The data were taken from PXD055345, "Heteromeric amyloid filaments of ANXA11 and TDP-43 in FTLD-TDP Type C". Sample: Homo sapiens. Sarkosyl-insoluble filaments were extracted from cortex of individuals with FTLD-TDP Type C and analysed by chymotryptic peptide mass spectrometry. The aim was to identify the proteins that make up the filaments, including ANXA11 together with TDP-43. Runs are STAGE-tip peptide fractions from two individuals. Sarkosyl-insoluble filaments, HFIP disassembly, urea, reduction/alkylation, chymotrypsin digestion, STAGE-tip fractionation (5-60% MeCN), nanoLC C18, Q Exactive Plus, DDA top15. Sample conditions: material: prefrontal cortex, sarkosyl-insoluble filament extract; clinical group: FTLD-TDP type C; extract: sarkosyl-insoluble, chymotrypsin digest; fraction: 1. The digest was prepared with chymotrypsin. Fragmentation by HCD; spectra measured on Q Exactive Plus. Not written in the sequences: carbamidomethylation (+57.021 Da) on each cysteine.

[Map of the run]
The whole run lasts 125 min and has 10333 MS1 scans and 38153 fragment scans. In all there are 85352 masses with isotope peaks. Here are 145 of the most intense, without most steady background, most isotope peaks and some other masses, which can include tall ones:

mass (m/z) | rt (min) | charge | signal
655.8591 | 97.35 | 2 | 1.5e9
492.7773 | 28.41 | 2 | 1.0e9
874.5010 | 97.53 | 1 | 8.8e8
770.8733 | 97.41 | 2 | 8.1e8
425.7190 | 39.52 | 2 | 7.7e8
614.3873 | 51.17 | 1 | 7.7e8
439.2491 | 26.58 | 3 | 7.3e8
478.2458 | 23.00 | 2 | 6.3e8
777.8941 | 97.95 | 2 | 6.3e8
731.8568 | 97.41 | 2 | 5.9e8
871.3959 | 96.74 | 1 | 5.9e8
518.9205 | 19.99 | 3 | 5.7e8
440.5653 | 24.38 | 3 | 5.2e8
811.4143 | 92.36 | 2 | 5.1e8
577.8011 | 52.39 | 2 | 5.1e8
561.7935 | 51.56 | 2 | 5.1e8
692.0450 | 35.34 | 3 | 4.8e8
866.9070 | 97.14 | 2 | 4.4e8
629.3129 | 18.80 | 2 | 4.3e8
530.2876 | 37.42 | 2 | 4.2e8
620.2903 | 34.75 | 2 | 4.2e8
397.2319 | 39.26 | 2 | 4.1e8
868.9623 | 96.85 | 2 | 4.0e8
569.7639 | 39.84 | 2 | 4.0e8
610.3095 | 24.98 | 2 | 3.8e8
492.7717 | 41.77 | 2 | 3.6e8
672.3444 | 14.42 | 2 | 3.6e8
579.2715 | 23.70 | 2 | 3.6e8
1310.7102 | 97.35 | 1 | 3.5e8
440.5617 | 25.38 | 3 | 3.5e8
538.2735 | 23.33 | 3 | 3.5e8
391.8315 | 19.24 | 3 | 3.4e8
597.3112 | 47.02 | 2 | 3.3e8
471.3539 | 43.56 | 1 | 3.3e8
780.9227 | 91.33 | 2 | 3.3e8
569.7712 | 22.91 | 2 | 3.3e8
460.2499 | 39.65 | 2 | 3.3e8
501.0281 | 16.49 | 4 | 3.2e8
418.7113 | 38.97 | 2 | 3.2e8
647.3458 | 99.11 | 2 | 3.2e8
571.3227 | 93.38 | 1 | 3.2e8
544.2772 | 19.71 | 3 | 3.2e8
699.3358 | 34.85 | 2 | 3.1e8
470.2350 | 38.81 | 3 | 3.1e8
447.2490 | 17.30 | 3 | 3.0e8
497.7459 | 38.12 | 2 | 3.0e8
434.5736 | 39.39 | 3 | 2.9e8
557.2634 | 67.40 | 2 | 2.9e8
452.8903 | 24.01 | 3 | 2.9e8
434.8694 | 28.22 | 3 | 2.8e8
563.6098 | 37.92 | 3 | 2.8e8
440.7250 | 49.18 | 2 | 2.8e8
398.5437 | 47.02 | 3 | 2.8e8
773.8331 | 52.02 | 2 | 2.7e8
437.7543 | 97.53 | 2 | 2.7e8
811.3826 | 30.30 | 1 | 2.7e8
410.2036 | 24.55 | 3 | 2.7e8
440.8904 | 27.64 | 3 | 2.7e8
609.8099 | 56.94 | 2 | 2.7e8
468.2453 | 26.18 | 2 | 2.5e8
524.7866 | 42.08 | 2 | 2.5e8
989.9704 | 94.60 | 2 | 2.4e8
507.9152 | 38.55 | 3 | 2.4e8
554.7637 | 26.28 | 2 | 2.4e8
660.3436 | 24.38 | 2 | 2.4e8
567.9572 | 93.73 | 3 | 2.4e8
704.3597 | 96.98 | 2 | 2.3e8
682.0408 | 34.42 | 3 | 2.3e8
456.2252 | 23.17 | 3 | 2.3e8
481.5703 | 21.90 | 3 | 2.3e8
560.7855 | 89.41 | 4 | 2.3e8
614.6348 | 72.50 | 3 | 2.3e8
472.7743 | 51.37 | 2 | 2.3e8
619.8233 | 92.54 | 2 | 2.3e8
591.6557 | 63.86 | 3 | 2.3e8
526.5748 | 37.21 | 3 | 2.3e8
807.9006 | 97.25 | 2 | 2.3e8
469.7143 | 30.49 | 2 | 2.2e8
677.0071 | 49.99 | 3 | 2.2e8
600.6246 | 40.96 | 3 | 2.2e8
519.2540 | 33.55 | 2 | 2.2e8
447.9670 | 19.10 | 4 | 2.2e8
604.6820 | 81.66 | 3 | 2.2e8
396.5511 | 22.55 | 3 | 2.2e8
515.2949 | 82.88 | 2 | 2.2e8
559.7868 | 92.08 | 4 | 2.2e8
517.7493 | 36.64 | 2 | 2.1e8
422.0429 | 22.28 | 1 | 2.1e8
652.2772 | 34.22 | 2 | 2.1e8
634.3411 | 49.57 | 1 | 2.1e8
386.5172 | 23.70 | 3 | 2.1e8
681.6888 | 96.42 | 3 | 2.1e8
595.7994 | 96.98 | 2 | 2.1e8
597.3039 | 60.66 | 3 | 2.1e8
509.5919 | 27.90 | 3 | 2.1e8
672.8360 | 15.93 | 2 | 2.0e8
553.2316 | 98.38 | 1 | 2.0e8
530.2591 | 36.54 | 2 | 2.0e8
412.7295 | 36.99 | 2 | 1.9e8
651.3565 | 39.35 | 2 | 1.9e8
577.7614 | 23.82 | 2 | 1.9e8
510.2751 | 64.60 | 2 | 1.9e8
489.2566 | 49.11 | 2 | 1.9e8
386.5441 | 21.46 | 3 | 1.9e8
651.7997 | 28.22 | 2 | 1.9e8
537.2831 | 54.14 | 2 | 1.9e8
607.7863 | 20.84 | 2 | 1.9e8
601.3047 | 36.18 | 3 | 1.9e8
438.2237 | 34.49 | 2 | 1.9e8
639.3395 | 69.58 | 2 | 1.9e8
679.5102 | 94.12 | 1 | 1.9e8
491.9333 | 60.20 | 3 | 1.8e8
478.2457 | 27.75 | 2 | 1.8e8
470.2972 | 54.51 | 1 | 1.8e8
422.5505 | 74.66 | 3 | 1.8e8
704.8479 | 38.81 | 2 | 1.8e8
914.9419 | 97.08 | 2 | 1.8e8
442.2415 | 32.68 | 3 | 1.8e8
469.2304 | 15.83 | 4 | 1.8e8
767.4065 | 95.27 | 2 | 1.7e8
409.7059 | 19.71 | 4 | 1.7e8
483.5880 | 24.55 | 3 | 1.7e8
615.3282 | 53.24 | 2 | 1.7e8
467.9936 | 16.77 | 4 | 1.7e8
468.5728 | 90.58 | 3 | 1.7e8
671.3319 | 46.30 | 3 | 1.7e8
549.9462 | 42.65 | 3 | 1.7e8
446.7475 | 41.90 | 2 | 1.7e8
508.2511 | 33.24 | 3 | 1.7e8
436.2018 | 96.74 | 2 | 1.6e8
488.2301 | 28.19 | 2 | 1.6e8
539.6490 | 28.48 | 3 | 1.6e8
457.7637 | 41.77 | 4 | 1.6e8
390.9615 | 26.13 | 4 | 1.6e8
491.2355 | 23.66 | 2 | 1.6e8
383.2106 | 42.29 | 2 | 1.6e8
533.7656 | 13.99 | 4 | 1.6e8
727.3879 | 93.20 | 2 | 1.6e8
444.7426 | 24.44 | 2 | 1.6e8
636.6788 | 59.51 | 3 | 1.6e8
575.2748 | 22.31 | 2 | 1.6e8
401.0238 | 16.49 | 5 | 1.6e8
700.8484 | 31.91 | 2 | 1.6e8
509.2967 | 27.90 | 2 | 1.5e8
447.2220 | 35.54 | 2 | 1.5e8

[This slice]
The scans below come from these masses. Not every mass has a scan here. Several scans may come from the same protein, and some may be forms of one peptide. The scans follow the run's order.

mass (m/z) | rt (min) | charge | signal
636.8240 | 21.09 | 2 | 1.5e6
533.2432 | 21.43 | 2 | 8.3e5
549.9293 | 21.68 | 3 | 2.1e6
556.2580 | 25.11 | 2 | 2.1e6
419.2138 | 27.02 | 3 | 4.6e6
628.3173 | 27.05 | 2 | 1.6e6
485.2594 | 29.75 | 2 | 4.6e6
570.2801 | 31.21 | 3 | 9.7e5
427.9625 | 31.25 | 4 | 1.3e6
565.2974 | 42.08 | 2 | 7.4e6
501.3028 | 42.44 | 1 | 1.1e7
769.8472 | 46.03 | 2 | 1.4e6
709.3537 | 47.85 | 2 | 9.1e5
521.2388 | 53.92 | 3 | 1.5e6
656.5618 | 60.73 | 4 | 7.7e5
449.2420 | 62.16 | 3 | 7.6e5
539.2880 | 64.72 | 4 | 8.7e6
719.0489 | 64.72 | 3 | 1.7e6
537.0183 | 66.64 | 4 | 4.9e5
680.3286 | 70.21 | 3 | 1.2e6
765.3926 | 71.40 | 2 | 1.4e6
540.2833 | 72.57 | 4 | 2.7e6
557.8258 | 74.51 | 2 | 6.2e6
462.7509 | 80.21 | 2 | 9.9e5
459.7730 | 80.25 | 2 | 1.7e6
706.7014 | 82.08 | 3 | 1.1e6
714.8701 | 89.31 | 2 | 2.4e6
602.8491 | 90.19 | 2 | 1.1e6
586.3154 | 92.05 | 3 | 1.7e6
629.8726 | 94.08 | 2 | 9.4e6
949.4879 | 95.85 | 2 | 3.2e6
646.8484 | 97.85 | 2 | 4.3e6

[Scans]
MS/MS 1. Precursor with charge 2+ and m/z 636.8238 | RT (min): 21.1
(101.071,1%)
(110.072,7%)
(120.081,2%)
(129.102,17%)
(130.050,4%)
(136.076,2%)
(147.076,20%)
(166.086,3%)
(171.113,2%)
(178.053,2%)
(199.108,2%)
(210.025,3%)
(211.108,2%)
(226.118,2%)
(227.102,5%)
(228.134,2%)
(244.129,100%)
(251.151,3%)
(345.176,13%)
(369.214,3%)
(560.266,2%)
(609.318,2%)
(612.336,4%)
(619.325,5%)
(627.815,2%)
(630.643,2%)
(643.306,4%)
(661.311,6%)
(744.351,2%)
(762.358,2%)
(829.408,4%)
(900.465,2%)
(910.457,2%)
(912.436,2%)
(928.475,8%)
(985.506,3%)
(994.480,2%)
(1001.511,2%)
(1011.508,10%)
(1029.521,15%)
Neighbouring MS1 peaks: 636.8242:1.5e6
Putative peptide: KDSTQTPAVTPQ
Match probability: 0.99
Runners-up: none close
Source protein: Carnitine O-palmitoyltransferase 2, mitochondrial (CPT2, P23786)
Fragment matches: y1+ = 147.08 | y3+ = 345.18 | y6+ = 612.34 | b2+ = 244.13 | b5+ = 560.27 | b6+ = 661.31 | b8+ = 829.41 | b9+ = 928.48 | b10+ = 1029.52 | y1-NH3+ = 130.05 | b2-H2O+ = 226.12 | b2-NH3+ = 227.10 | b6-H2O+ = 643.31 | b9-H2O+ = 910.46 | b10-H2O+ = 1011.51 | p-H2O++ = 627.82 | internal AV = 171.11 | internal TP = 199.11 | internal TPAV = 369.21 | imm(Q) = 101.07

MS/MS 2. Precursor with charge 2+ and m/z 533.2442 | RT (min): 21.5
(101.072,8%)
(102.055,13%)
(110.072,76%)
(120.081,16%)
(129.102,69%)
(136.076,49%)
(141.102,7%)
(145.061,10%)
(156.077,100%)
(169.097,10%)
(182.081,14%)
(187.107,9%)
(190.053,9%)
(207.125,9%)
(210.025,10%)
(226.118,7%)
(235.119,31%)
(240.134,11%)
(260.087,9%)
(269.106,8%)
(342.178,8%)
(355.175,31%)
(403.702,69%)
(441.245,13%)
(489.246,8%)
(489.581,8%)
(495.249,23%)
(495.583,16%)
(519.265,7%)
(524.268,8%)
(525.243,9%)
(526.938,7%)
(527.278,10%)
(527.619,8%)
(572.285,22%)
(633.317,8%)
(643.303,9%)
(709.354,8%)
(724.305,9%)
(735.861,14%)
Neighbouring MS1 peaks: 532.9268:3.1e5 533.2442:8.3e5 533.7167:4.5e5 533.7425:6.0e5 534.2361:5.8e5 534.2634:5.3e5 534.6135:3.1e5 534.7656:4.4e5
Putative peptide: SGDPHMVSVH
Match probability: 0.99
Runners-up: none close
Source protein: AP-3 complex subunit beta-2 (AP3B2, Q13367)
Fragment matches: y1+ = 156.08 | y3+ = 342.18 | y4+ = 441.25 | y5+ = 572.29 | y6++ = 355.18 | y7++ = 403.70 | b2+ = 145.06 | b3+ = 260.09 | b7+ = 724.31 | internal VS-H2O = 169.10 | internal VS = 187.11 | internal PH-CO = 207.13 | internal PH = 235.12 | internal HM = 269.11 | imm(H) = 110.07

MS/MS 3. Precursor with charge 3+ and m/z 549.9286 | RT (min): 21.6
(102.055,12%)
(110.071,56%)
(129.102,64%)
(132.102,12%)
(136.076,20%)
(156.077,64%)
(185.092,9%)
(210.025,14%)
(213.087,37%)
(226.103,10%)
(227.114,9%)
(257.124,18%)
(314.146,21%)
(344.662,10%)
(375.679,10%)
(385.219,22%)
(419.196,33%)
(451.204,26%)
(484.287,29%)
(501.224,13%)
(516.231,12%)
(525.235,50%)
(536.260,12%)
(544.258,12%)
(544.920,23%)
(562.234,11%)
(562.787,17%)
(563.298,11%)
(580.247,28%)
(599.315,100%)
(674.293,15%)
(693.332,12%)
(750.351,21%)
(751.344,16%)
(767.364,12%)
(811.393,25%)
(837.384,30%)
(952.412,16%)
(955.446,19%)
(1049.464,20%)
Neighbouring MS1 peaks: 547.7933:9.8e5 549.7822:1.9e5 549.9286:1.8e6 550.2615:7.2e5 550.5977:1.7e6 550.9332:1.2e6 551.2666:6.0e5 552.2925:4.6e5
Putative peptide: KGGAAVDPDSGLEHSAH
Match probability: 0.99
Runners-up: none close
Source protein: Poly [ADP-ribose] polymerase 1 (PARP1, P09874)
Fragment matches: y1+ = 156.08 | y2+ = 227.11 | y3+ = 314.15 | y4+ = 451.20 | y4++ = 226.10 | y5+ = 580.25 | y6+ = 693.33 | y7+ = 750.35 | y7++ = 375.68 | y8+ = 837.38 | y8++ = 419.20 | y9+ = 952.41 | y10+ = 1049.46 | y10++ = 525.24 | b5+ = 385.22 | b6+ = 484.29 | b7+ = 599.32 | b9+ = 811.39 | b11+ = 955.45 | y5-H2O+ = 562.23 | y10-H2O++ = 516.23 | y16-H2O++ = 751.34 | p-NH3+++ = 544.26 | internal DP-CO = 185.09 | internal DP = 213.09 | internal GGAA = 257.12 | imm(E) = 102.06 | imm(H) = 110.07

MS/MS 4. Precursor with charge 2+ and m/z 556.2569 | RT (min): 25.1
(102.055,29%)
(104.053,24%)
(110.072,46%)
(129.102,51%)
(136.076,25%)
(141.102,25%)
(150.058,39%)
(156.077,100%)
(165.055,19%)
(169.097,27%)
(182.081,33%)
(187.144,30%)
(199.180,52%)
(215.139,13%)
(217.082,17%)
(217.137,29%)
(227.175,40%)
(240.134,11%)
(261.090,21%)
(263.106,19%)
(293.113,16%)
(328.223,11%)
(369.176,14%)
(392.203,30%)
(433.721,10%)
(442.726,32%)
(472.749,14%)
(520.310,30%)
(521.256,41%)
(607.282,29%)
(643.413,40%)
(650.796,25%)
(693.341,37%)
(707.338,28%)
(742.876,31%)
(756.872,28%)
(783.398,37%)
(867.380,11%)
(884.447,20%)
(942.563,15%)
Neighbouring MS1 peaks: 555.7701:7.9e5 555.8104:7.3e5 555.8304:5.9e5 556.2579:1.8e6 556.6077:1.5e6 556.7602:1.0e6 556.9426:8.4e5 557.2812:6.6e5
Putative peptide: MLKASSQSEM
Match probability: 0.60
Runners-up: none close
Source protein: Ephexin-1 (NGEF, Q8N5V2), if the peptide is right
Fragment matches: y1+ = 150.06 | y8+ = 867.38 | y2-H2O+ = 261.09 | a2+ = 217.14 | imm(E) = 102.06 | imm(M) = 104.05

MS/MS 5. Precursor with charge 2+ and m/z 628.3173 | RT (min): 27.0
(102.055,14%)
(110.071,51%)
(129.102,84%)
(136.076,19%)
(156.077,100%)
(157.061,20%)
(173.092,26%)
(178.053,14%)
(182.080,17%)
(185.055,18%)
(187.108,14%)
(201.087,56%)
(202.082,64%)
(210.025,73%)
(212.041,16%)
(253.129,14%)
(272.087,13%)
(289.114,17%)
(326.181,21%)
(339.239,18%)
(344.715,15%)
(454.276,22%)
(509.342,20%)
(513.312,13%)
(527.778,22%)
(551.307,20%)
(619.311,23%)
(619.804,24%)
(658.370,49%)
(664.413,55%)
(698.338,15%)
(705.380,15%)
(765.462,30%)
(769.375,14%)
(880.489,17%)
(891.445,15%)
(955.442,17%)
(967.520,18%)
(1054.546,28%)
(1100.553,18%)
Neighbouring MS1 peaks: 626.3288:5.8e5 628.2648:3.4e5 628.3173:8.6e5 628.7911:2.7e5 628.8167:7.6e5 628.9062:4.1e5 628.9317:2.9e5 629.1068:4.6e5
Putative peptide: SNSSDTPIKGLH
Match probability: 0.99
Runners-up: none close
Source protein: AP-3 complex subunit beta-2 (AP3B2, Q13367)
Fragment matches: y1+ = 156.08 | y3+ = 326.18 | y4+ = 454.28 | y6+ = 664.41 | y7+ = 765.46 | y8+ = 880.49 | y9+ = 967.52 | y10+ = 1054.55 | y10++ = 527.78 | b2+ = 202.08 | b3+ = 289.11 | b11+ = 1100.55 | b2-NH3+ = 185.06 | b3-NH3+ = 272.09 | p-H2O++ = 619.31 | p-NH3++ = 619.80 | internal PIK = 339.24 | internal PIKGL = 509.34 | imm(H) = 110.07

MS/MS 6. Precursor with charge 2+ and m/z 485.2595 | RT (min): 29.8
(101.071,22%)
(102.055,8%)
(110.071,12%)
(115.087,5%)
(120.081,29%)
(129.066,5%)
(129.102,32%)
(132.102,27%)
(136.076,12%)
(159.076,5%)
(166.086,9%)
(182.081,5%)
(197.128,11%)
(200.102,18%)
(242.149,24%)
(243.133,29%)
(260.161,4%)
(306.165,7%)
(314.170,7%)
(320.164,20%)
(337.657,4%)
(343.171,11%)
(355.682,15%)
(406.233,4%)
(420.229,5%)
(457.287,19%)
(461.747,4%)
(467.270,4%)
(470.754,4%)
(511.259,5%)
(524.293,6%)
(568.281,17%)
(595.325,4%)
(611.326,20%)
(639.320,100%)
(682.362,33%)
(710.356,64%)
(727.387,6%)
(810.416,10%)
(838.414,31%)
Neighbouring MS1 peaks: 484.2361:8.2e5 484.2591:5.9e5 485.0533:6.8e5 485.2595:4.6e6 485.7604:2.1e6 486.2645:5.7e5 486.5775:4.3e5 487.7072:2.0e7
Putative peptide: DARPAGAAQL
Match probability: 0.98
Runners-up: none close
Source protein: AP-3 complex subunit beta-2 (AP3B2, Q13367)
Fragment matches: y1+ = 132.10 | y2+ = 260.16 | b3+ = 343.17 | b5+ = 511.26 | b6+ = 568.28 | b7+ = 639.32 | b7++ = 320.16 | b8+ = 710.36 | b8++ = 355.68 | b9+ = 838.41 | y2-H2O+ = 242.15 | y2-NH3+ = 243.13 | y3-NH3+ = 314.17 | a2+ = 159.08 | a7+ = 611.33 | a8+ = 682.36 | a9+ = 810.42 | internal AG = 129.07 | internal AQ = 200.10 | imm(Q) = 101.07

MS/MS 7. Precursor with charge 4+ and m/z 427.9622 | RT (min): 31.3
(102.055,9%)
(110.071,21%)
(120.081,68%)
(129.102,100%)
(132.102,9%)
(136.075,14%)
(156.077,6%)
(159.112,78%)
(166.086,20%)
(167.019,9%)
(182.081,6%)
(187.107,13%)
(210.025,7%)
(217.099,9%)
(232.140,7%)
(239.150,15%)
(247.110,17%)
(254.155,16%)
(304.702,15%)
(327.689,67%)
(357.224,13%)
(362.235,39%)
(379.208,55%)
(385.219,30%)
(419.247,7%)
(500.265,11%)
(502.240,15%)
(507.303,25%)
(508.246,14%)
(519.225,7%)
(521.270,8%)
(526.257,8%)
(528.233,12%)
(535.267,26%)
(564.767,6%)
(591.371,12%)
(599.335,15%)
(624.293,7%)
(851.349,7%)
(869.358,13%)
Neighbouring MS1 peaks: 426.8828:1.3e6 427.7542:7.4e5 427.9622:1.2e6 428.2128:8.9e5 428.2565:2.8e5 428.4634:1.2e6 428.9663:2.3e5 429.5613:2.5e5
Putative peptide: SVKEHTEEDFKGRF
Match probability: 0.90
Runners-up: none close
Source protein: Large ribosomal subunit protein mL48 (MRPL48, Q96GC5)
Fragment matches: y1+ = 166.09 | y3+ = 379.21 | y4+ = 507.30 | y4++ = 254.16 | y5++ = 327.69 | y9++ = 564.77 | y12+++ = 508.25 | b2+ = 187.11 | b9++ = 528.23 | y10-H2O++ = 624.29 | b9-H2O++ = 519.23 | a2+ = 159.11 | imm(E) = 102.06 | imm(H) = 110.07 | imm(F) = 120.08

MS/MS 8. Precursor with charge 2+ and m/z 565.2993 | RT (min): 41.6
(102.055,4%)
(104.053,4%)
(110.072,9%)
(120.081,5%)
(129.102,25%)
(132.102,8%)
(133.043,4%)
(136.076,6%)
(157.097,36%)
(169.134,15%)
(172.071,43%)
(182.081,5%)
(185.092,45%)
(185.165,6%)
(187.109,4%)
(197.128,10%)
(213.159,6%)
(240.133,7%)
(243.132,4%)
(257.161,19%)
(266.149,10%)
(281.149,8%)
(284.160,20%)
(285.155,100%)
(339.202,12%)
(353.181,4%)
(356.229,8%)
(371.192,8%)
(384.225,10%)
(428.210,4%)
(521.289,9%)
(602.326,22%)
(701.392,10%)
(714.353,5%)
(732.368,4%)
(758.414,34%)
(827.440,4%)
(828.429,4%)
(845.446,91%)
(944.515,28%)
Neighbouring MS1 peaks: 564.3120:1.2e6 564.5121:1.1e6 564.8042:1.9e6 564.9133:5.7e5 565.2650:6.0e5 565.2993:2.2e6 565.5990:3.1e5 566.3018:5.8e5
Putative peptide: SPVSGVGRQEL selected as M+1
Match probability: 0.90
Runners-up: none close
Source protein: AP-3 complex subunit beta-2 (AP3B2, Q13367)
Fragment matches: y1+ = 132.10 | y5+ = 602.33 | y6+ = 701.39 | y7+ = 758.41 | y8+ = 845.45 | y9+ = 944.52 | y10++ = 521.29 | b2+ = 185.09 | b3+ = 284.16 | b4+ = 371.19 | b5+ = 428.21 | y2-H2O+ = 243.13 | y8-H2O+ = 827.44 | b3-H2O+ = 266.15 | b4-H2O+ = 353.18 | a2+ = 157.10 | internal PV-CO = 169.13 | internal VS = 187.11 | internal PV = 197.13 | imm(E) = 102.06

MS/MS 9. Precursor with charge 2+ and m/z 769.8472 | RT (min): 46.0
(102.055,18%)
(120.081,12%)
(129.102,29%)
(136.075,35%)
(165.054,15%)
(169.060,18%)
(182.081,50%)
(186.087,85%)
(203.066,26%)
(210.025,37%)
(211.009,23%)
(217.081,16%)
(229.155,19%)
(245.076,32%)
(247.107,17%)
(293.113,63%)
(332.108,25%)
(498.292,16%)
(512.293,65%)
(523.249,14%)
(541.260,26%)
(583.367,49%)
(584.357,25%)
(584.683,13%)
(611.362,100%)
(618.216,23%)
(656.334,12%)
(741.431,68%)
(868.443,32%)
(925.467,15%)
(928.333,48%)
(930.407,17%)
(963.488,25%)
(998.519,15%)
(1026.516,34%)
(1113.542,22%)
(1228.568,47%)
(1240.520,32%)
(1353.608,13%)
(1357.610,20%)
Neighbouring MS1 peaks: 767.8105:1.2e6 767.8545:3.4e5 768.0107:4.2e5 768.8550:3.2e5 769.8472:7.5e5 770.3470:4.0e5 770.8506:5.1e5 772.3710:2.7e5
Putative peptide: ANLGRVPCGTSDEY
Match probability: 0.99
Runners-up: none close
Source protein: AP-3 complex subunit beta-2 (AP3B2, Q13367)
Fragment matches: y1+ = 182.08 | y8+ = 928.33 | y11+ = 1240.52 | y12+ = 1353.61 | b2+ = 186.09 | b5+ = 512.29 | b6+ = 611.36 | b8+ = 868.44 | b9+ = 925.47 | b10+ = 1026.52 | b11+ = 1113.54 | b12+ = 1228.57 | b13+ = 1357.61 | y2-H2O+ = 293.11 | b2-NH3+ = 169.06 | a6+ = 583.37 | a10+ = 998.52 | internal SD = 203.07 | internal DE-CO = 217.08 | internal DE = 245.08 | internal SDE = 332.11 | internal PCGTSD = 618.22 | imm(E) = 102.06 | imm(Y) = 136.08

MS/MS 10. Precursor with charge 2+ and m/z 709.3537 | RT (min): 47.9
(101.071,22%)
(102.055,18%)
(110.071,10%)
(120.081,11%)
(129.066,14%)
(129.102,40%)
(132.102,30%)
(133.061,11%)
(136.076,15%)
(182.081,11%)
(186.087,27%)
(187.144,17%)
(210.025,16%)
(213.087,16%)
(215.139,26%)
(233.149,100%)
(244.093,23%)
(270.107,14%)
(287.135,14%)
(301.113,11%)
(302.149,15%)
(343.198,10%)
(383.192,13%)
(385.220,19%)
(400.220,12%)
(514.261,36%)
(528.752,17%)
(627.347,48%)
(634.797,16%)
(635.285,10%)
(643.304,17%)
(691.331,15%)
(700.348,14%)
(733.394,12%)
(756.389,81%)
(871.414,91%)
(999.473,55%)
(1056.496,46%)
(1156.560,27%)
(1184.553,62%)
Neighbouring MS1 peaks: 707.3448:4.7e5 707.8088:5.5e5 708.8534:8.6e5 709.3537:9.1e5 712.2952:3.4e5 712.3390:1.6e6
Putative peptide: RVEELEDQGQTL selected as M+1
Match probability: 0.99
Runners-up: none close
Source protein: Ephexin-1 (NGEF, Q8N5V2)
Fragment matches: y1+ = 132.10 | y2+ = 233.15 | b3+ = 385.22 | b4+ = 514.26 | b5+ = 627.35 | b6+ = 756.39 | b7+ = 871.41 | b8+ = 999.47 | b9+ = 1056.50 | b9++ = 528.75 | b10+ = 1184.55 | b11++ = 643.30 | y2-H2O+ = 215.14 | y3-H2O+ = 343.20 | y4-H2O+ = 400.22 | b11-NH3++ = 634.80 | a10+ = 1156.56 | internal QG = 186.09 | internal DQ = 244.09 | internal GQT = 287.14 | internal DQG = 301.11 | imm(Q) = 101.07 | imm(E) = 102.06

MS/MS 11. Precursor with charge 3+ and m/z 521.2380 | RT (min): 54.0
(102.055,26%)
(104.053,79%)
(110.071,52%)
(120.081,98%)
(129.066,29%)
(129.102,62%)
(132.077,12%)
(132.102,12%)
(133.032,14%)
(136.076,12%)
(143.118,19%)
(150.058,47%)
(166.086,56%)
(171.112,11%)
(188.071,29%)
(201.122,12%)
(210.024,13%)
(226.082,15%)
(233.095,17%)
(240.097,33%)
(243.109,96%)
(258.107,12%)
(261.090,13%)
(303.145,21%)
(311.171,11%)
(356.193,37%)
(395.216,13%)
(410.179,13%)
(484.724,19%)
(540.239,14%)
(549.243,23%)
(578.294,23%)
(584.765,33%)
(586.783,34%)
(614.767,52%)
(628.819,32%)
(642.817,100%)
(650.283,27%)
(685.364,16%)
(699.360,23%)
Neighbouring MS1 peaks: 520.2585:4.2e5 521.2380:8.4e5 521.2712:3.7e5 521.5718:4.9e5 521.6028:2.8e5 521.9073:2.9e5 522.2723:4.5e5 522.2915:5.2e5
Putative peptide: MEETERSLHDAIM
Match probability: 0.90
Runners-up: none close
Fragment matches: y1+ = 150.06 | y10++ = 586.78 | b2+ = 261.09 | b10++ = 614.77 | b11++ = 650.28 | a2+ = 233.10 | imm(E) = 102.06 | imm(M) = 104.05 | imm(H) = 110.07

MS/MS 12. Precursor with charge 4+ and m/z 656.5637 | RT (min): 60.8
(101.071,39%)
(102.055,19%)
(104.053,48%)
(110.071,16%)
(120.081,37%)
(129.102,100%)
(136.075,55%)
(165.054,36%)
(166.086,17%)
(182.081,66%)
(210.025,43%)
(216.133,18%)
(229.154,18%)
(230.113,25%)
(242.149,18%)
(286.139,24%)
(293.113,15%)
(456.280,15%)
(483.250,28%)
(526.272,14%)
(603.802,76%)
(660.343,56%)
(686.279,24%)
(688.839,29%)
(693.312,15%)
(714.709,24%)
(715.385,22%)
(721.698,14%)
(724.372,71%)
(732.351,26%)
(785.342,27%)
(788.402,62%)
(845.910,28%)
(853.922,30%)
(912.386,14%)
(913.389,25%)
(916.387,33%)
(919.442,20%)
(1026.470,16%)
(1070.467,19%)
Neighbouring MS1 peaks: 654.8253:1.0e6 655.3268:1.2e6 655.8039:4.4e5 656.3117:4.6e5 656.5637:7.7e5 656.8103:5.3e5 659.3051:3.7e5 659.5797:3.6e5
Putative peptide: VREPSRHSAGELQQMMVECSKY selected as M+1
Match probability: 0.90
Runners-up: none close
Source protein: Carnitine O-palmitoyltransferase 2, mitochondrial (CPT2, P23786)
Fragment matches: y1+ = 182.08 | y5+ = 686.28 | y6+ = 785.34 | y7+ = 916.39 | b11++ = 603.80 | b12++ = 660.34 | b13++ = 724.37 | b13+++ = 483.25 | b14++ = 788.40 | b15++ = 853.92 | b16++ = 919.44 | internal SK = 216.13 | internal LQ = 242.15 | imm(Q) = 101.07 | imm(E) = 102.06 | imm(M) = 104.05 | imm(H) = 110.07 | imm(Y) = 136.08

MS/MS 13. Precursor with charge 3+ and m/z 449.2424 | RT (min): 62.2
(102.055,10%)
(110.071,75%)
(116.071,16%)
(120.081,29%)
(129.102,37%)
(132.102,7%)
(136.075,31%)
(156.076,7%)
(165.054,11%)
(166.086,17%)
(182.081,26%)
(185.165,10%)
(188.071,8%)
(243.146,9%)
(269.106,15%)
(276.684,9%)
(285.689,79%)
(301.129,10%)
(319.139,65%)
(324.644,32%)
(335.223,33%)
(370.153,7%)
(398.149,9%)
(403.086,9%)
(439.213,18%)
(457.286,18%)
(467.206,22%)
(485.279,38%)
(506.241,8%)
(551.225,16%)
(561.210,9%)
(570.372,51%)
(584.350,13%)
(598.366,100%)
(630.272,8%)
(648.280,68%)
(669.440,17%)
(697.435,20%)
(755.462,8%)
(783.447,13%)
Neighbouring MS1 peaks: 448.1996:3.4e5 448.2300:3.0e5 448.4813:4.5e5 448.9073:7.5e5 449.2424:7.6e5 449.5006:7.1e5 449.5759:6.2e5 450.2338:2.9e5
Putative peptide: LQRSIVPTMHY selected as M+1
Match probability: 0.99
Runners-up: none close
Source protein: Carnitine O-palmitoyltransferase 2, mitochondrial (CPT2, P23786)
Fragment matches: y1+ = 182.08 | y2+ = 319.14 | y4+ = 551.23 | y5+ = 648.28 | y5++ = 324.64 | b4+ = 485.28 | b4++ = 243.15 | b5+ = 598.37 | b6+ = 697.44 | y2-H2O+ = 301.13 | y5-H2O+ = 630.27 | a4+ = 457.29 | a5+ = 570.37 | a6+ = 669.44 | internal MH = 269.11 | internal TMH = 370.15 | internal PTMH = 467.21 | imm(H) = 110.07 | imm(Y) = 136.08

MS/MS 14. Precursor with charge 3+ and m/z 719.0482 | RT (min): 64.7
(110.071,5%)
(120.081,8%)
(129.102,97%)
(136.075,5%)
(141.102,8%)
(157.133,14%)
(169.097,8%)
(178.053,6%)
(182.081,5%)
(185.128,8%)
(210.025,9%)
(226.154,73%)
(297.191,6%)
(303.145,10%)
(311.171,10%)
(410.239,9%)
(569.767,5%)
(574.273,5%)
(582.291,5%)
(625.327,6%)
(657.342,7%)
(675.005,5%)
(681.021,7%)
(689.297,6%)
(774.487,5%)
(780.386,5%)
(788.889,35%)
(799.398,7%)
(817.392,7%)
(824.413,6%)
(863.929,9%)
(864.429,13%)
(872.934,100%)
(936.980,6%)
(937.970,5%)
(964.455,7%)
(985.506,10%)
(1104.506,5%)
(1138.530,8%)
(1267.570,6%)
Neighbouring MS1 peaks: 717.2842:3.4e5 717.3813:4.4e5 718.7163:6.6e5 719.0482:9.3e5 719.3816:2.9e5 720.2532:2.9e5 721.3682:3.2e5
Putative peptide: LAPKPAPVLESSFKDRDHF selected as M+1
Match probability: 0.99
Runners-up: none close
Source protein: AP-3 complex subunit beta-2 (AP3B2, Q13367)
Fragment matches: y2+ = 303.15 | y4+ = 574.27 | y5+ = 689.30 | y6+ = 817.39 | y7+ = 964.46 | y9+ = 1138.53 | y9++ = 569.77 | y10+ = 1267.57 | y13++ = 788.89 | y14++ = 824.41 | y15++ = 872.93 | y16++ = 936.98 | y17++ = 985.51 | y17+++ = 657.34 | y18+++ = 681.02 | b2+ = 185.13 | b8+ = 774.49 | y15-H2O++ = 863.93 | y15-NH3++ = 864.43 | a2+ = 157.13 | internal AP-CO = 141.10 | internal AP = 169.10 | internal PK = 226.15 | internal APK = 297.19 | imm(H) = 110.07 | imm(F) = 120.08

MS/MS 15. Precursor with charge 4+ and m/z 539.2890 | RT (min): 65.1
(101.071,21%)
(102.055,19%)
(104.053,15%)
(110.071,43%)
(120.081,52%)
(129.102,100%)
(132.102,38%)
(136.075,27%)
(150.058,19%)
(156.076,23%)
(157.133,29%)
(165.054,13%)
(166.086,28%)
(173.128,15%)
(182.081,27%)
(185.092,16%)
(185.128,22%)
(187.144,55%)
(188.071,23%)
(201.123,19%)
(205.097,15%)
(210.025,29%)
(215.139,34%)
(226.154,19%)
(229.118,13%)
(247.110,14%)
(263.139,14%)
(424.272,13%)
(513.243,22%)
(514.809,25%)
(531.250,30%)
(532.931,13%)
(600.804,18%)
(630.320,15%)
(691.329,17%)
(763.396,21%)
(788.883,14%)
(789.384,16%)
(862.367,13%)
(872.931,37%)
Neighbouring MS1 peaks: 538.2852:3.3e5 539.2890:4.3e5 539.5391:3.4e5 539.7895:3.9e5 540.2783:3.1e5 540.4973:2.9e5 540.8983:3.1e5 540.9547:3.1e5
Putative peptide: LAPKPAPVLESSFKDRDHF
Match probability: 0.60
Runners-up: none close
Source protein: AP-3 complex subunit beta-2 (AP3B2, Q13367), if the peptide is right
Fragment matches: y1+ = 166.09 | y13++ = 788.88 | y15++ = 872.93 | b2+ = 185.13 | a2+ = 157.13 | imm(E) = 102.06 | imm(H) = 110.07 | imm(F) = 120.08 | y13++ 13C = 789.38

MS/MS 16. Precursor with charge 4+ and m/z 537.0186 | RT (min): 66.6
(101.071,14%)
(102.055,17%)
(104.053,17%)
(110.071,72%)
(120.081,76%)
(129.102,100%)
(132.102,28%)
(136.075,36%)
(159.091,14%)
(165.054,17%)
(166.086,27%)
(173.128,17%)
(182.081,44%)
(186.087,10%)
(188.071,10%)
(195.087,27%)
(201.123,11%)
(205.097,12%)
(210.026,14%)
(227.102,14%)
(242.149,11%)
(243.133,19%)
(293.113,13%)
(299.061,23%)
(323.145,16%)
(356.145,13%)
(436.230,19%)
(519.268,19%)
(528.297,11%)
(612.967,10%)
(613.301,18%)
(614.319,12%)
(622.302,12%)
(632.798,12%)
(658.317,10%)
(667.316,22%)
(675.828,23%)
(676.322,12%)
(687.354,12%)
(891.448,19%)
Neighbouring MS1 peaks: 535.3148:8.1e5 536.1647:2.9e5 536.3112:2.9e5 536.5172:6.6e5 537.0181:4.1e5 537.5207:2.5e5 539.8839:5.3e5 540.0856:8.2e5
Putative peptide: HGQLTKEAAMGQGFDRHLF selected as M+2
Match probability: 0.90
Runners-up: none close
Source protein: Carnitine O-palmitoyltransferase 2, mitochondrial (CPT2, P23786)
Fragment matches: y1+ = 166.09 | y5+ = 687.35 | y7+ = 891.45 | b2+ = 195.09 | b3+ = 323.15 | b4+ = 436.23 | b17+++ = 622.30 | b5-H2O+ = 519.27 | imm(Q) = 101.07 | imm(E) = 102.06 | imm(M) = 104.05 | imm(H) = 110.07 | imm(F) = 120.08

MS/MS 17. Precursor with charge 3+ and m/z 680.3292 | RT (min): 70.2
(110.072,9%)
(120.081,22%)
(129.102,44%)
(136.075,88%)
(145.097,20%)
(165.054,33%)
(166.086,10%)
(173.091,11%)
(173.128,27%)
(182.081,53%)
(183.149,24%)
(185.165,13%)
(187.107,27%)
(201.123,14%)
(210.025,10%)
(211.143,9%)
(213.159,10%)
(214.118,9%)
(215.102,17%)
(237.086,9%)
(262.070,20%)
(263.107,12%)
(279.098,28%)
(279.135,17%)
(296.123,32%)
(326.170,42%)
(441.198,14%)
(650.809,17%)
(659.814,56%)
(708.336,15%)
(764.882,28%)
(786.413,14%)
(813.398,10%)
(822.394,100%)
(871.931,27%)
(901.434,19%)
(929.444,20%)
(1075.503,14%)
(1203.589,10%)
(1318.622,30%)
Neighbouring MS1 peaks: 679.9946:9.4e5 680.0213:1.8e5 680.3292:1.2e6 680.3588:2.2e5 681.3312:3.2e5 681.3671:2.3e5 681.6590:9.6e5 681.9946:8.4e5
Putative peptide: SLLRGGSDDSSKDPIDVNY selected as M+1
Match probability: 0.99
Runners-up: none close
Source protein: Poly [ADP-ribose] polymerase 1 (PARP1, P09874)
Fragment matches: y1+ = 182.08 | y2+ = 296.12 | b2+ = 201.12 | b8+ = 786.41 | b9+ = 901.43 | b11+ = 1075.50 | b12+ = 1203.59 | b13+ = 1318.62 | b13++ = 659.81 | b14++ = 708.34 | b15++ = 764.88 | b16++ = 822.39 | b17++ = 871.93 | y2-NH3+ = 279.10 | b13-H2O++ = 650.81 | b16-H2O++ = 813.40 | a2+ = 173.13 | internal PI-CO = 183.15 | internal DV-CO = 187.11 | internal PI = 211.14 | internal VN = 214.12 | internal DV = 215.10 | internal DPI = 326.17 | internal DPID = 441.20 | imm(Y) = 136.08

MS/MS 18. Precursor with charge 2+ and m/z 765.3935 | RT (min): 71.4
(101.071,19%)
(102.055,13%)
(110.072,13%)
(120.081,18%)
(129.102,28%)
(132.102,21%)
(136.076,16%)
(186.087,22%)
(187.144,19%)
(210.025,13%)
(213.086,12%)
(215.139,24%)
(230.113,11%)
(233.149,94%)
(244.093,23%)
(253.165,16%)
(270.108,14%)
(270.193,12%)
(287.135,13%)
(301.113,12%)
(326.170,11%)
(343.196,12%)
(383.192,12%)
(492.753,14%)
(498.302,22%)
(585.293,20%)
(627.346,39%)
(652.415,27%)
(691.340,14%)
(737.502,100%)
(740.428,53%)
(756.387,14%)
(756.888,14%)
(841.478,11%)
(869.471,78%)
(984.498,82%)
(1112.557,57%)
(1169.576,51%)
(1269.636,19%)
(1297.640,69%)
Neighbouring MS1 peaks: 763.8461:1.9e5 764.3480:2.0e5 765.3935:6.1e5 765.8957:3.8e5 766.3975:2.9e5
Putative peptide: LRVEELEDQGQTL
Match probability: 0.99
Runners-up: none close
Source protein: Ephexin-1 (NGEF, Q8N5V2)
Fragment matches: y1+ = 132.10 | y2+ = 233.15 | b2+ = 270.19 | b4+ = 498.30 | b5+ = 627.35 | b6+ = 740.43 | b7+ = 869.47 | b8+ = 984.50 | b8++ = 492.75 | b9+ = 1112.56 | b10+ = 1169.58 | b10++ = 585.29 | b11+ = 1297.64 | y2-H2O+ = 215.14 | y3-H2O+ = 343.20 | b2-NH3+ = 253.17 | a7+ = 841.48 | a11+ = 1269.64 | p-H2O++ = 756.39 | internal QG = 186.09 | internal QT = 230.11 | internal DQ = 244.09 | internal GQT = 287.14 | internal DQG = 301.11 | imm(Q) = 101.07 | imm(E) = 102.06 | p-H2O++ 13C = 756.89

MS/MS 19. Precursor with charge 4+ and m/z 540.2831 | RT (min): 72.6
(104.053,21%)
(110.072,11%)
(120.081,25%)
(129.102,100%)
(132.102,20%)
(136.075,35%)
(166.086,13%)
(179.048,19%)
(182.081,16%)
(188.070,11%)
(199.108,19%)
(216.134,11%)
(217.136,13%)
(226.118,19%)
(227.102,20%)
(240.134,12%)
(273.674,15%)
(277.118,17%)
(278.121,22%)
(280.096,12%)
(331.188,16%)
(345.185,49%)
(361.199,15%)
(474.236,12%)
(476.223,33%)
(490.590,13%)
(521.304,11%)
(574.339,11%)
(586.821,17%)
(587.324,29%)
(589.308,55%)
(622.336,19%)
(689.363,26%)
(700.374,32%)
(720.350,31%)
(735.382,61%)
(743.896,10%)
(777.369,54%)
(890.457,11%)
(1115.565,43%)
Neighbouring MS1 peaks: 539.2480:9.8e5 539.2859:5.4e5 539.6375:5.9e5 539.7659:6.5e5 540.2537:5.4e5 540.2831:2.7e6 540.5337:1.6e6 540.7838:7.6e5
Putative peptide: SKKMVDPEKPQLGMIDRW
Match probability: 0.99
Runners-up: none close
Source protein: Poly [ADP-ribose] polymerase 1 (PARP1, P09874)
Fragment matches: y2+ = 361.20 | y3+ = 476.22 | y4+ = 589.31 | y5+ = 720.35 | y6+ = 777.37 | y7+ = 890.46 | y9+ = 1115.57 | y10++ = 622.34 | y12++ = 735.38 | y12+++ = 490.59 | b2+ = 216.13 | b5+ = 574.34 | b6+ = 689.36 | b6++ = 345.19 | b2-NH3+ = 199.11 | internal PQ = 226.12 | internal PE = 227.10 | internal KMVD = 474.24 | imm(M) = 104.05

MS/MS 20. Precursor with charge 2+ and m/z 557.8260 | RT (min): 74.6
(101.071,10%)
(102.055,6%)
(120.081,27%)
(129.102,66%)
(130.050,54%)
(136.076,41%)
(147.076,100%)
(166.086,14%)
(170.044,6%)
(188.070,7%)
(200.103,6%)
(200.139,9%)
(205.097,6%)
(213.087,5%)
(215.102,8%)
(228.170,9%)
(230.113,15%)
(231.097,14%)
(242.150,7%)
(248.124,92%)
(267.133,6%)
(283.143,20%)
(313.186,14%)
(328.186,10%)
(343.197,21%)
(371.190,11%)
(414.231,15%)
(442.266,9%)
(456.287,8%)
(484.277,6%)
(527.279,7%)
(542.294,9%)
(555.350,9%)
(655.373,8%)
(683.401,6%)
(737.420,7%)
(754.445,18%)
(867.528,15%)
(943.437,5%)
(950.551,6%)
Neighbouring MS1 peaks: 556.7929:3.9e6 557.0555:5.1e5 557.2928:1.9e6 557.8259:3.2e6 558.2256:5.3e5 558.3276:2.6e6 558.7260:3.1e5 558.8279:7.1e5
Putative peptide: VKDVIQALTQ
Match probability: 0.99
Runners-up: none close
Source protein: AP-3 complex subunit beta-2 (AP3B2, Q13367)
Fragment matches: y1+ = 147.08 | y2+ = 248.12 | b2+ = 228.17 | b3+ = 343.20 | b4+ = 442.27 | b5+ = 555.35 | b6+ = 683.40 | b7+ = 754.45 | b8+ = 867.53 | y1-NH3+ = 130.05 | y2-H2O+ = 230.11 | y2-NH3+ = 231.10 | y4-H2O+ = 414.23 | y5-H2O+ = 542.29 | y6-H2O+ = 655.37 | b7-NH3+ = 737.42 | internal QA = 200.10 | internal DV = 215.10 | internal IQ = 242.15 | internal IQA = 313.19 | internal DVI = 328.19 | imm(Q) = 101.07

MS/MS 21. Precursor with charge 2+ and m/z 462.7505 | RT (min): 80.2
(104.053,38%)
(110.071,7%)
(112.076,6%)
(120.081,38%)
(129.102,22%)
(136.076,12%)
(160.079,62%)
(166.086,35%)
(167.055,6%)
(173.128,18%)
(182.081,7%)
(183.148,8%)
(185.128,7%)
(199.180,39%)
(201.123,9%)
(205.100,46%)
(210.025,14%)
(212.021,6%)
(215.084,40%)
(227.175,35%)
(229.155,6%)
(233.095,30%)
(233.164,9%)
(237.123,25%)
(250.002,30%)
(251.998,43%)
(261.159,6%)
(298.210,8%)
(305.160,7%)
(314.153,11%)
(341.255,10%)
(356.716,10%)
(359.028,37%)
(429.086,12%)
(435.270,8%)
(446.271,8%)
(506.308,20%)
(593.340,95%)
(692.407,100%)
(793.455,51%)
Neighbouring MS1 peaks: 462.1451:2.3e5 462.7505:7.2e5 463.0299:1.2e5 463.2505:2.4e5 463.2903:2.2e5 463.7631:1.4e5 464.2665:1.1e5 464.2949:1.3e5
Putative peptide: MTVSAIRF
Match probability: 0.99
Runners-up: none close
Source protein: Carnitine O-palmitoyltransferase 2, mitochondrial (CPT2, P23786)
Fragment matches: y1+ = 166.09 | y3+ = 435.27 | y4+ = 506.31 | y5+ = 593.34 | y6+ = 692.41 | y7+ = 793.46 | b2+ = 233.10 | y2-NH3+ = 305.16 | b2-H2O+ = 215.08 | b3-H2O+ = 314.15 | a2+ = 205.10 | internal TV-CO = 173.13 | internal AI = 185.13 | internal TV = 201.12 | imm(M) = 104.05 | imm(F) = 120.08

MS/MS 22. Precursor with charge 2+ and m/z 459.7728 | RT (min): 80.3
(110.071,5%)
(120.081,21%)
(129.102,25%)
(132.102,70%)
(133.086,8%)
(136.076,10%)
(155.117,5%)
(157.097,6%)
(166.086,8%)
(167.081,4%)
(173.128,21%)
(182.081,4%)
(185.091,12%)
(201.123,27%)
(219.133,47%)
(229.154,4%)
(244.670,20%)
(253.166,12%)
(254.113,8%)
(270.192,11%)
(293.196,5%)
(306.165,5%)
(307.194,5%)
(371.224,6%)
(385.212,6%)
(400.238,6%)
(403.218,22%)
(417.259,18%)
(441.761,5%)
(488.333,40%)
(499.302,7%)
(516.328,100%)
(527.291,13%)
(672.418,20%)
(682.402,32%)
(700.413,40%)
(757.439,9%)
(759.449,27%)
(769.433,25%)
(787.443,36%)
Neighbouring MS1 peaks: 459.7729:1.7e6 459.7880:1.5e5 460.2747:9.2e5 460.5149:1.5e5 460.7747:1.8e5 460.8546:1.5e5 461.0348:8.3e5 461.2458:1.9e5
Putative peptide: IRFVPSSL
Match probability: 0.99
Runners-up: none close
Source protein: Carnitine O-palmitoyltransferase 2, mitochondrial (CPT2, P23786)
Fragment matches: y1+ = 132.10 | y2+ = 219.13 | y3+ = 306.17 | y4+ = 403.22 | b2+ = 270.19 | b3+ = 417.26 | b4+ = 516.33 | b5++ = 307.19 | b6+ = 700.41 | b7+ = 787.44 | y2-H2O+ = 201.12 | y4-H2O+ = 385.21 | b2-NH3+ = 253.17 | b3-NH3+ = 400.24 | b4-NH3+ = 499.30 | b6-H2O+ = 682.40 | b7-H2O+ = 769.43 | a4+ = 488.33 | a6+ = 672.42 | a7+ = 759.45 | internal PS-CO = 157.10 | internal PS-H2O = 167.08 | internal PS = 185.09 | imm(F) = 120.08

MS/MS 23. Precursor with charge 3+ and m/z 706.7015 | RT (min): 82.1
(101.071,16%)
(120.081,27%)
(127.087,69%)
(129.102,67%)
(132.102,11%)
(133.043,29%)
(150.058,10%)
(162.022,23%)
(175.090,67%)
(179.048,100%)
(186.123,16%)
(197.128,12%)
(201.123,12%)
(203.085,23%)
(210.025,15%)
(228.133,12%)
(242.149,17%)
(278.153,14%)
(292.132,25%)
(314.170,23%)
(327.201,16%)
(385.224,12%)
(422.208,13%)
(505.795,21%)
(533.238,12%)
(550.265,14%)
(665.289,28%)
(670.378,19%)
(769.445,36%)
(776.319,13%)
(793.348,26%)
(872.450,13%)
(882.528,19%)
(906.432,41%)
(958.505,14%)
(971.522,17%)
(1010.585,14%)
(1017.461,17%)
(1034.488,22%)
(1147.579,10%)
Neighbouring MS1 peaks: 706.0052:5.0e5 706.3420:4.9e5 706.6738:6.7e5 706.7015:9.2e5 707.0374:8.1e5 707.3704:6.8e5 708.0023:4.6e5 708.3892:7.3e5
Putative peptide: AMPTKTIEVLQLQDQGSKM
Match probability: 0.99
Runners-up: none close
Source protein: Large ribosomal subunit protein mL48 (MRPL48, Q96GC5)
Fragment matches: y1+ = 150.06 | y2+ = 278.15 | y4+ = 422.21 | y5+ = 550.27 | y6+ = 665.29 | y7+ = 793.35 | y8+ = 906.43 | y9+ = 1034.49 | y10+ = 1147.58 | y17++ = 958.51 | b2+ = 203.09 | b8+ = 872.45 | b9+ = 971.52 | y5-NH3+ = 533.24 | y7-NH3+ = 776.32 | y9-NH3+ = 1017.46 | a2+ = 175.09 | internal PTK = 327.20 | internal PTKTIE = 670.38 | imm(Q) = 101.07

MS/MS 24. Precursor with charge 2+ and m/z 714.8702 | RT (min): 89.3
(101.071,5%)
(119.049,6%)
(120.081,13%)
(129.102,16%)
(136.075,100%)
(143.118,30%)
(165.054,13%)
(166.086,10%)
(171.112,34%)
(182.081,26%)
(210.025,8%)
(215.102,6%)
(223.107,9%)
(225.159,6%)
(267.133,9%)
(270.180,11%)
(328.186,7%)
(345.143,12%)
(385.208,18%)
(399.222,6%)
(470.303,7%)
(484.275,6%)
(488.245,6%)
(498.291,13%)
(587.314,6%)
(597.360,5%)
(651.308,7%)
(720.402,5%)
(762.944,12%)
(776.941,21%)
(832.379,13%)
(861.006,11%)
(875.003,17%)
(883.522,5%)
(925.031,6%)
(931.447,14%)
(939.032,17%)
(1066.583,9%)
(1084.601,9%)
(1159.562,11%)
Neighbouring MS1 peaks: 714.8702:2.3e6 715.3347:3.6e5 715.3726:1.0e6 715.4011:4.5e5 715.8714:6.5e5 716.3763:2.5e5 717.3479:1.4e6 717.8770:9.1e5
Putative peptide: GLVDIVKGTNSYY
Match probability: 0.99
Runners-up: none close
Source protein: Poly [ADP-ribose] polymerase 1 (PARP1, P09874)
Fragment matches: y1+ = 182.08 | y2+ = 345.14 | y7+ = 832.38 | y8+ = 931.45 | y10+ = 1159.56 | b2+ = 171.11 | b3+ = 270.18 | b4+ = 385.21 | b5+ = 498.29 | b6+ = 597.36 | b9+ = 883.52 | b11+ = 1084.60 | b11-H2O+ = 1066.58 | a2+ = 143.12 | internal VD = 215.10 | internal LVD = 328.19 | imm(Y) = 136.08

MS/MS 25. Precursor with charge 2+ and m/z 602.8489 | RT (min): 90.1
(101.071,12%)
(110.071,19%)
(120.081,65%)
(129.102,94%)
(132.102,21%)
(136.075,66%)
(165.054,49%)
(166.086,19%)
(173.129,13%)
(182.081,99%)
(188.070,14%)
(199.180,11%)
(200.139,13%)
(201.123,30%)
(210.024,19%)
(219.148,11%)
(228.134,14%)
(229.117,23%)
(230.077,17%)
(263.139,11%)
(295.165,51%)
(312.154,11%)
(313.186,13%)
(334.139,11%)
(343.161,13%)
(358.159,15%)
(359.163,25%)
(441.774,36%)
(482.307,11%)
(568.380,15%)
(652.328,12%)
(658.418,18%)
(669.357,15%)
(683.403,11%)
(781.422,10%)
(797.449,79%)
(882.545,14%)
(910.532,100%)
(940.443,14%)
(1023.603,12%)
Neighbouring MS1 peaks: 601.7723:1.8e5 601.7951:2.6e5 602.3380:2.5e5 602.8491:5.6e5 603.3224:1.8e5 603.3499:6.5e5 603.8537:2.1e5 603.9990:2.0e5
Putative peptide: LKGGIVDNILY
Match probability: 0.99
Runners-up: none close
Source protein: Cytochrome c oxidase subunit 7A1, mitochondrial (COX7A1, P24310)
Fragment matches: y1+ = 182.08 | y2+ = 295.17 | b6+ = 568.38 | b7+ = 683.40 | b8+ = 797.45 | b9+ = 910.53 | internal GGI = 228.13 | internal DNI = 343.16 | imm(Y) = 136.08

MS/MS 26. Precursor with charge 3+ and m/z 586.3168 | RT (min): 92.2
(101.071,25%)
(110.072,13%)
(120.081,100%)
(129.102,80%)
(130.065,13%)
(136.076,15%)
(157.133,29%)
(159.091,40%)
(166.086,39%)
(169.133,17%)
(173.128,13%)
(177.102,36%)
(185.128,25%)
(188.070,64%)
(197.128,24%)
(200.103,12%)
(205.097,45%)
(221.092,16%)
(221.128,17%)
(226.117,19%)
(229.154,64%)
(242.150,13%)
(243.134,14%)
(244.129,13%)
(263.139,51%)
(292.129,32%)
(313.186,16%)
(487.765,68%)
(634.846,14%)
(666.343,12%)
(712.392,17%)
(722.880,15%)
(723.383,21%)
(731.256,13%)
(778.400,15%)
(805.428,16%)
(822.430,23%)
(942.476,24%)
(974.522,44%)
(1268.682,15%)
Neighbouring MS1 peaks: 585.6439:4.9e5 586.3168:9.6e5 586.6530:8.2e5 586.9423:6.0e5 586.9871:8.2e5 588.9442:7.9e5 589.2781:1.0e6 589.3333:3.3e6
Putative peptide: IAQLELDPKCRGLPF
Match probability: 0.99
Runners-up: none close
Source protein: Ephexin-1 (NGEF, Q8N5V2)
Fragment matches: y1+ = 166.09 | y2+ = 263.14 | y8+ = 974.52 | y8++ = 487.77 | y11++ = 666.34 | y12++ = 722.88 | y14++ = 822.43 | b2+ = 185.13 | b3+ = 313.19 | y13-NH3++ = 778.40 | a2+ = 157.13 | internal PKCRGL = 712.39 | imm(Q) = 101.07 | imm(F) = 120.08 | y12++ 13C = 723.38

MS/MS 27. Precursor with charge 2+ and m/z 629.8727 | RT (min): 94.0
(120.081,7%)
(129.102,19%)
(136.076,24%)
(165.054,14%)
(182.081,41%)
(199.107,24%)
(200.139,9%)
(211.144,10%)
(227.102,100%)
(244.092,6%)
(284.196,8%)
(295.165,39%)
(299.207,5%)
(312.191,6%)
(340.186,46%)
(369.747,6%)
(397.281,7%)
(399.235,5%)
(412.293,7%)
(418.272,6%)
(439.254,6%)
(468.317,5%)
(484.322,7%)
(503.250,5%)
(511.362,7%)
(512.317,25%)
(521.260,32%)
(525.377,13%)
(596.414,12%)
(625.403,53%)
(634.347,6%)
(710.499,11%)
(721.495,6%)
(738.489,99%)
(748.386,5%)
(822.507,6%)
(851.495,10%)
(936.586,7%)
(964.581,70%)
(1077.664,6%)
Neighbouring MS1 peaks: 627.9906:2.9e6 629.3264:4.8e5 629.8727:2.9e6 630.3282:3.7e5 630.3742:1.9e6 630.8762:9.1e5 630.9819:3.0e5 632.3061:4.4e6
Putative peptide: AAAKGIILPELY
Match probability: 0.99
Runners-up: none close
Source protein: Carnitine O-palmitoyltransferase 2, mitochondrial (CPT2, P23786)
Fragment matches: y1+ = 182.08 | y2+ = 295.17 | y4+ = 521.26 | y5+ = 634.35 | b5+ = 399.24 | b6+ = 512.32 | b7+ = 625.40 | b8+ = 738.49 | b8++ = 369.75 | b9++ = 418.27 | b10+ = 964.58 | b11+ = 1077.66 | y4-H2O+ = 503.25 | a6+ = 484.32 | a10+ = 936.59 | internal PE-CO = 199.11 | internal AK = 200.14 | internal LP = 211.14 | internal PE = 227.10 | internal GII = 284.20 | internal KGI = 299.21 | internal LPE = 340.19 | internal GIIL = 397.28 | internal KGII = 412.29 | imm(Y) = 136.08

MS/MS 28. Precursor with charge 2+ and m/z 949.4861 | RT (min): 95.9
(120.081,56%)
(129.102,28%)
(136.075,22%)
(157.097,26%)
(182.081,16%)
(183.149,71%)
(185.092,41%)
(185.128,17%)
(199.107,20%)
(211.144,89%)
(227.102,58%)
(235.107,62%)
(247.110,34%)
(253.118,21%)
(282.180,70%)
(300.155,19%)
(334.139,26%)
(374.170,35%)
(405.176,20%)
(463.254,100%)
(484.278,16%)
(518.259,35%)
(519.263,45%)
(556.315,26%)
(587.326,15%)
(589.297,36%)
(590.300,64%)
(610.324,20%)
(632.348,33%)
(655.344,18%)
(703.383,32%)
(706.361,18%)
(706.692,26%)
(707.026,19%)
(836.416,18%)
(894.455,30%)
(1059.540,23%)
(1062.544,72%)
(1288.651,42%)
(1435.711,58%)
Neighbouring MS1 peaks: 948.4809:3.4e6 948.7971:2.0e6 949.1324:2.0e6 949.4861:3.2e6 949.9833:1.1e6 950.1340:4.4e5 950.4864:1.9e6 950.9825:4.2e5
Putative peptide: KYILSDSSPAPEFPLAY
Match probability: 0.90
Runners-up: none close
Source protein: Carnitine O-palmitoyltransferase 2, mitochondrial (CPT2, P23786)
Fragment matches: y1+ = 182.08 | y2+ = 253.12 | y4+ = 463.25 | y5+ = 610.32 | y7+ = 836.42 | b8+ = 894.46 | b10+ = 1062.54 | b12+ = 1288.65 | b13+ = 1435.71 | y2-H2O+ = 235.11 | internal PLA = 282.18 | internal PEF = 374.17 | internal PEFPLA = 655.34 | imm(F) = 120.08 | imm(Y) = 136.08

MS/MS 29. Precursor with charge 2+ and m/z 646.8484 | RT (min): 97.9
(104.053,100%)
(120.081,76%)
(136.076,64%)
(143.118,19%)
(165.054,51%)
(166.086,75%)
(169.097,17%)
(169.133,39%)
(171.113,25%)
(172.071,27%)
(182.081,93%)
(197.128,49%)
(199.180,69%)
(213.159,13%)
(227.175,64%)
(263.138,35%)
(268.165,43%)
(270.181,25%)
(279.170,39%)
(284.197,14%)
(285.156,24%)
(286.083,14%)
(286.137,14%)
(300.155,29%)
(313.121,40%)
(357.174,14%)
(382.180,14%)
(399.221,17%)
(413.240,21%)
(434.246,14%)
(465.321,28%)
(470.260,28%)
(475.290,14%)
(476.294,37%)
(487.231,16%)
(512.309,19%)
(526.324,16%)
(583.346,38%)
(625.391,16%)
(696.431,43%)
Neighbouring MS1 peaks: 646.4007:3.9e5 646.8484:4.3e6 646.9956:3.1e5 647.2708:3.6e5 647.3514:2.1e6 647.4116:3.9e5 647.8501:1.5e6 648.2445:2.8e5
Putative peptide: ILLGEVALGNMY
Match probability: 0.99
Runners-up: none close
Source protein: Poly [ADP-ribose] polymerase 1 (PARP1, P09874)
Fragment matches: y1+ = 182.08 | y2+ = 313.12 | b2+ = 227.18 | b5+ = 526.32 | b6+ = 625.39 | b7+ = 696.43 | a2+ = 199.18 | internal LLG = 284.20 | internal LGN = 285.16 | internal GEV = 286.14 | internal LGE = 300.16 | internal GEVA = 357.17 | internal LGEV = 399.22 | internal LLGE = 413.24 | imm(M) = 104.05 | imm(Y) = 136.08

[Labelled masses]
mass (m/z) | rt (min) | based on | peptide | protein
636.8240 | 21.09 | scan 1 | KDSTQTPAVTPQ | CPT2
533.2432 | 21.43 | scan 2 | SGDPHMVSVH | AP3B2
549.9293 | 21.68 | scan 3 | KGGAAVDPDSGLEHSAH | PARP1
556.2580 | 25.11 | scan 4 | MLKASSQSEM (uncertain) | NGEF, if the peptide is right
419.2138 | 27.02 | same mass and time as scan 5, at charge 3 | SNSSDTPIKGLH | AP3B2
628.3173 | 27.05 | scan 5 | SNSSDTPIKGLH | AP3B2
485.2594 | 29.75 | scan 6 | DARPAGAAQL | AP3B2
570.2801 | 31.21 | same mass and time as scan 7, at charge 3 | SVKEHTEEDFKGRF | MRPL48
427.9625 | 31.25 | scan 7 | SVKEHTEEDFKGRF | MRPL48
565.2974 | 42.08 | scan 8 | SPVSGVGRQEL selected as M+1 | AP3B2
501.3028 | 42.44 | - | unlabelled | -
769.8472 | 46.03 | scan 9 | ANLGRVPCGTSDEY | AP3B2
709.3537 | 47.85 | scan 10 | RVEELEDQGQTL selected as M+1 | NGEF
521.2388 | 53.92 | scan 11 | MEETERSLHDAIM | -
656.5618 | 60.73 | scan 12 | VREPSRHSAGELQQMMVECSKY selected as M+1 | CPT2
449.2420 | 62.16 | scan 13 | LQRSIVPTMHY selected as M+1 | CPT2
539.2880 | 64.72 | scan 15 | LAPKPAPVLESSFKDRDHF (uncertain) | AP3B2, if the peptide is right
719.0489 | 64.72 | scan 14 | LAPKPAPVLESSFKDRDHF selected as M+1 | AP3B2
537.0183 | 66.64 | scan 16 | HGQLTKEAAMGQGFDRHLF selected as M+2 | CPT2
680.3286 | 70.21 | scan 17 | SLLRGGSDDSSKDPIDVNY selected as M+1 | PARP1
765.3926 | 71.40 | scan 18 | LRVEELEDQGQTL | NGEF
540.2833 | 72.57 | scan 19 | SKKMVDPEKPQLGMIDRW | PARP1
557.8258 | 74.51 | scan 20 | VKDVIQALTQ | AP3B2
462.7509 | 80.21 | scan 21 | MTVSAIRF | CPT2
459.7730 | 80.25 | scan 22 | IRFVPSSL | CPT2
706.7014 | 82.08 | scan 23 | AMPTKTIEVLQLQDQGSKM | MRPL48
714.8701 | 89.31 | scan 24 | GLVDIVKGTNSYY | PARP1
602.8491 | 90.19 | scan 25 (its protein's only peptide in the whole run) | LKGGIVDNILY | COX7A1 (rests on one peptide)
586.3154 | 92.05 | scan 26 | IAQLELDPKCRGLPF | NGEF
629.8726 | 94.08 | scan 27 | AAAKGIILPELY | CPT2
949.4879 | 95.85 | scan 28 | KYILSDSSPAPEFPLAY | CPT2
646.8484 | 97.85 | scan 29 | ILLGEVALGNMY | PARP1

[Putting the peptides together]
- Scans 1, 12, 13, 16, 21, 22, 27 and 28: 8 peptides of Carnitine O-palmitoyltransferase 2, mitochondrial (CPT2, P23786). These scans cover residues 35-45, 155-162, 192-199, 274-290, 389-400, 517-557 and 563-574 of its 658 residues.
- Scans 2, 5, 6, 8, 9, 14 and 20: 7 peptides of AP-3 complex subunit beta-2 (AP3B2, Q13367). These scans cover residues 604-622, 852-862, 883-892, 896-907, 1019-1032, 1050-1059 and 1073-1082 of its 1082 residues. Scan 15 may belong here too.
- Scans 3, 17, 19, 24 and 29: 5 peptides of Poly [ADP-ribose] polymerase 1 (PARP1, P09874). These scans cover residues 140-157, 528-544, 558-570, 776-794 and 919-930 of its 1014 residues.
- Scans 7 and 23: 2 peptides of Large ribosomal subunit protein mL48 (MRPL48, Q96GC5). These scans cover residues 126-144 and 185-198 of its 212 residues.
- Scans 10, 18 and 26: 3 peptides of Ephexin-1 (NGEF, Q8N5V2). These scans cover residues 391-405 and 548-560 of its 710 residues. Scan 4 may belong here too.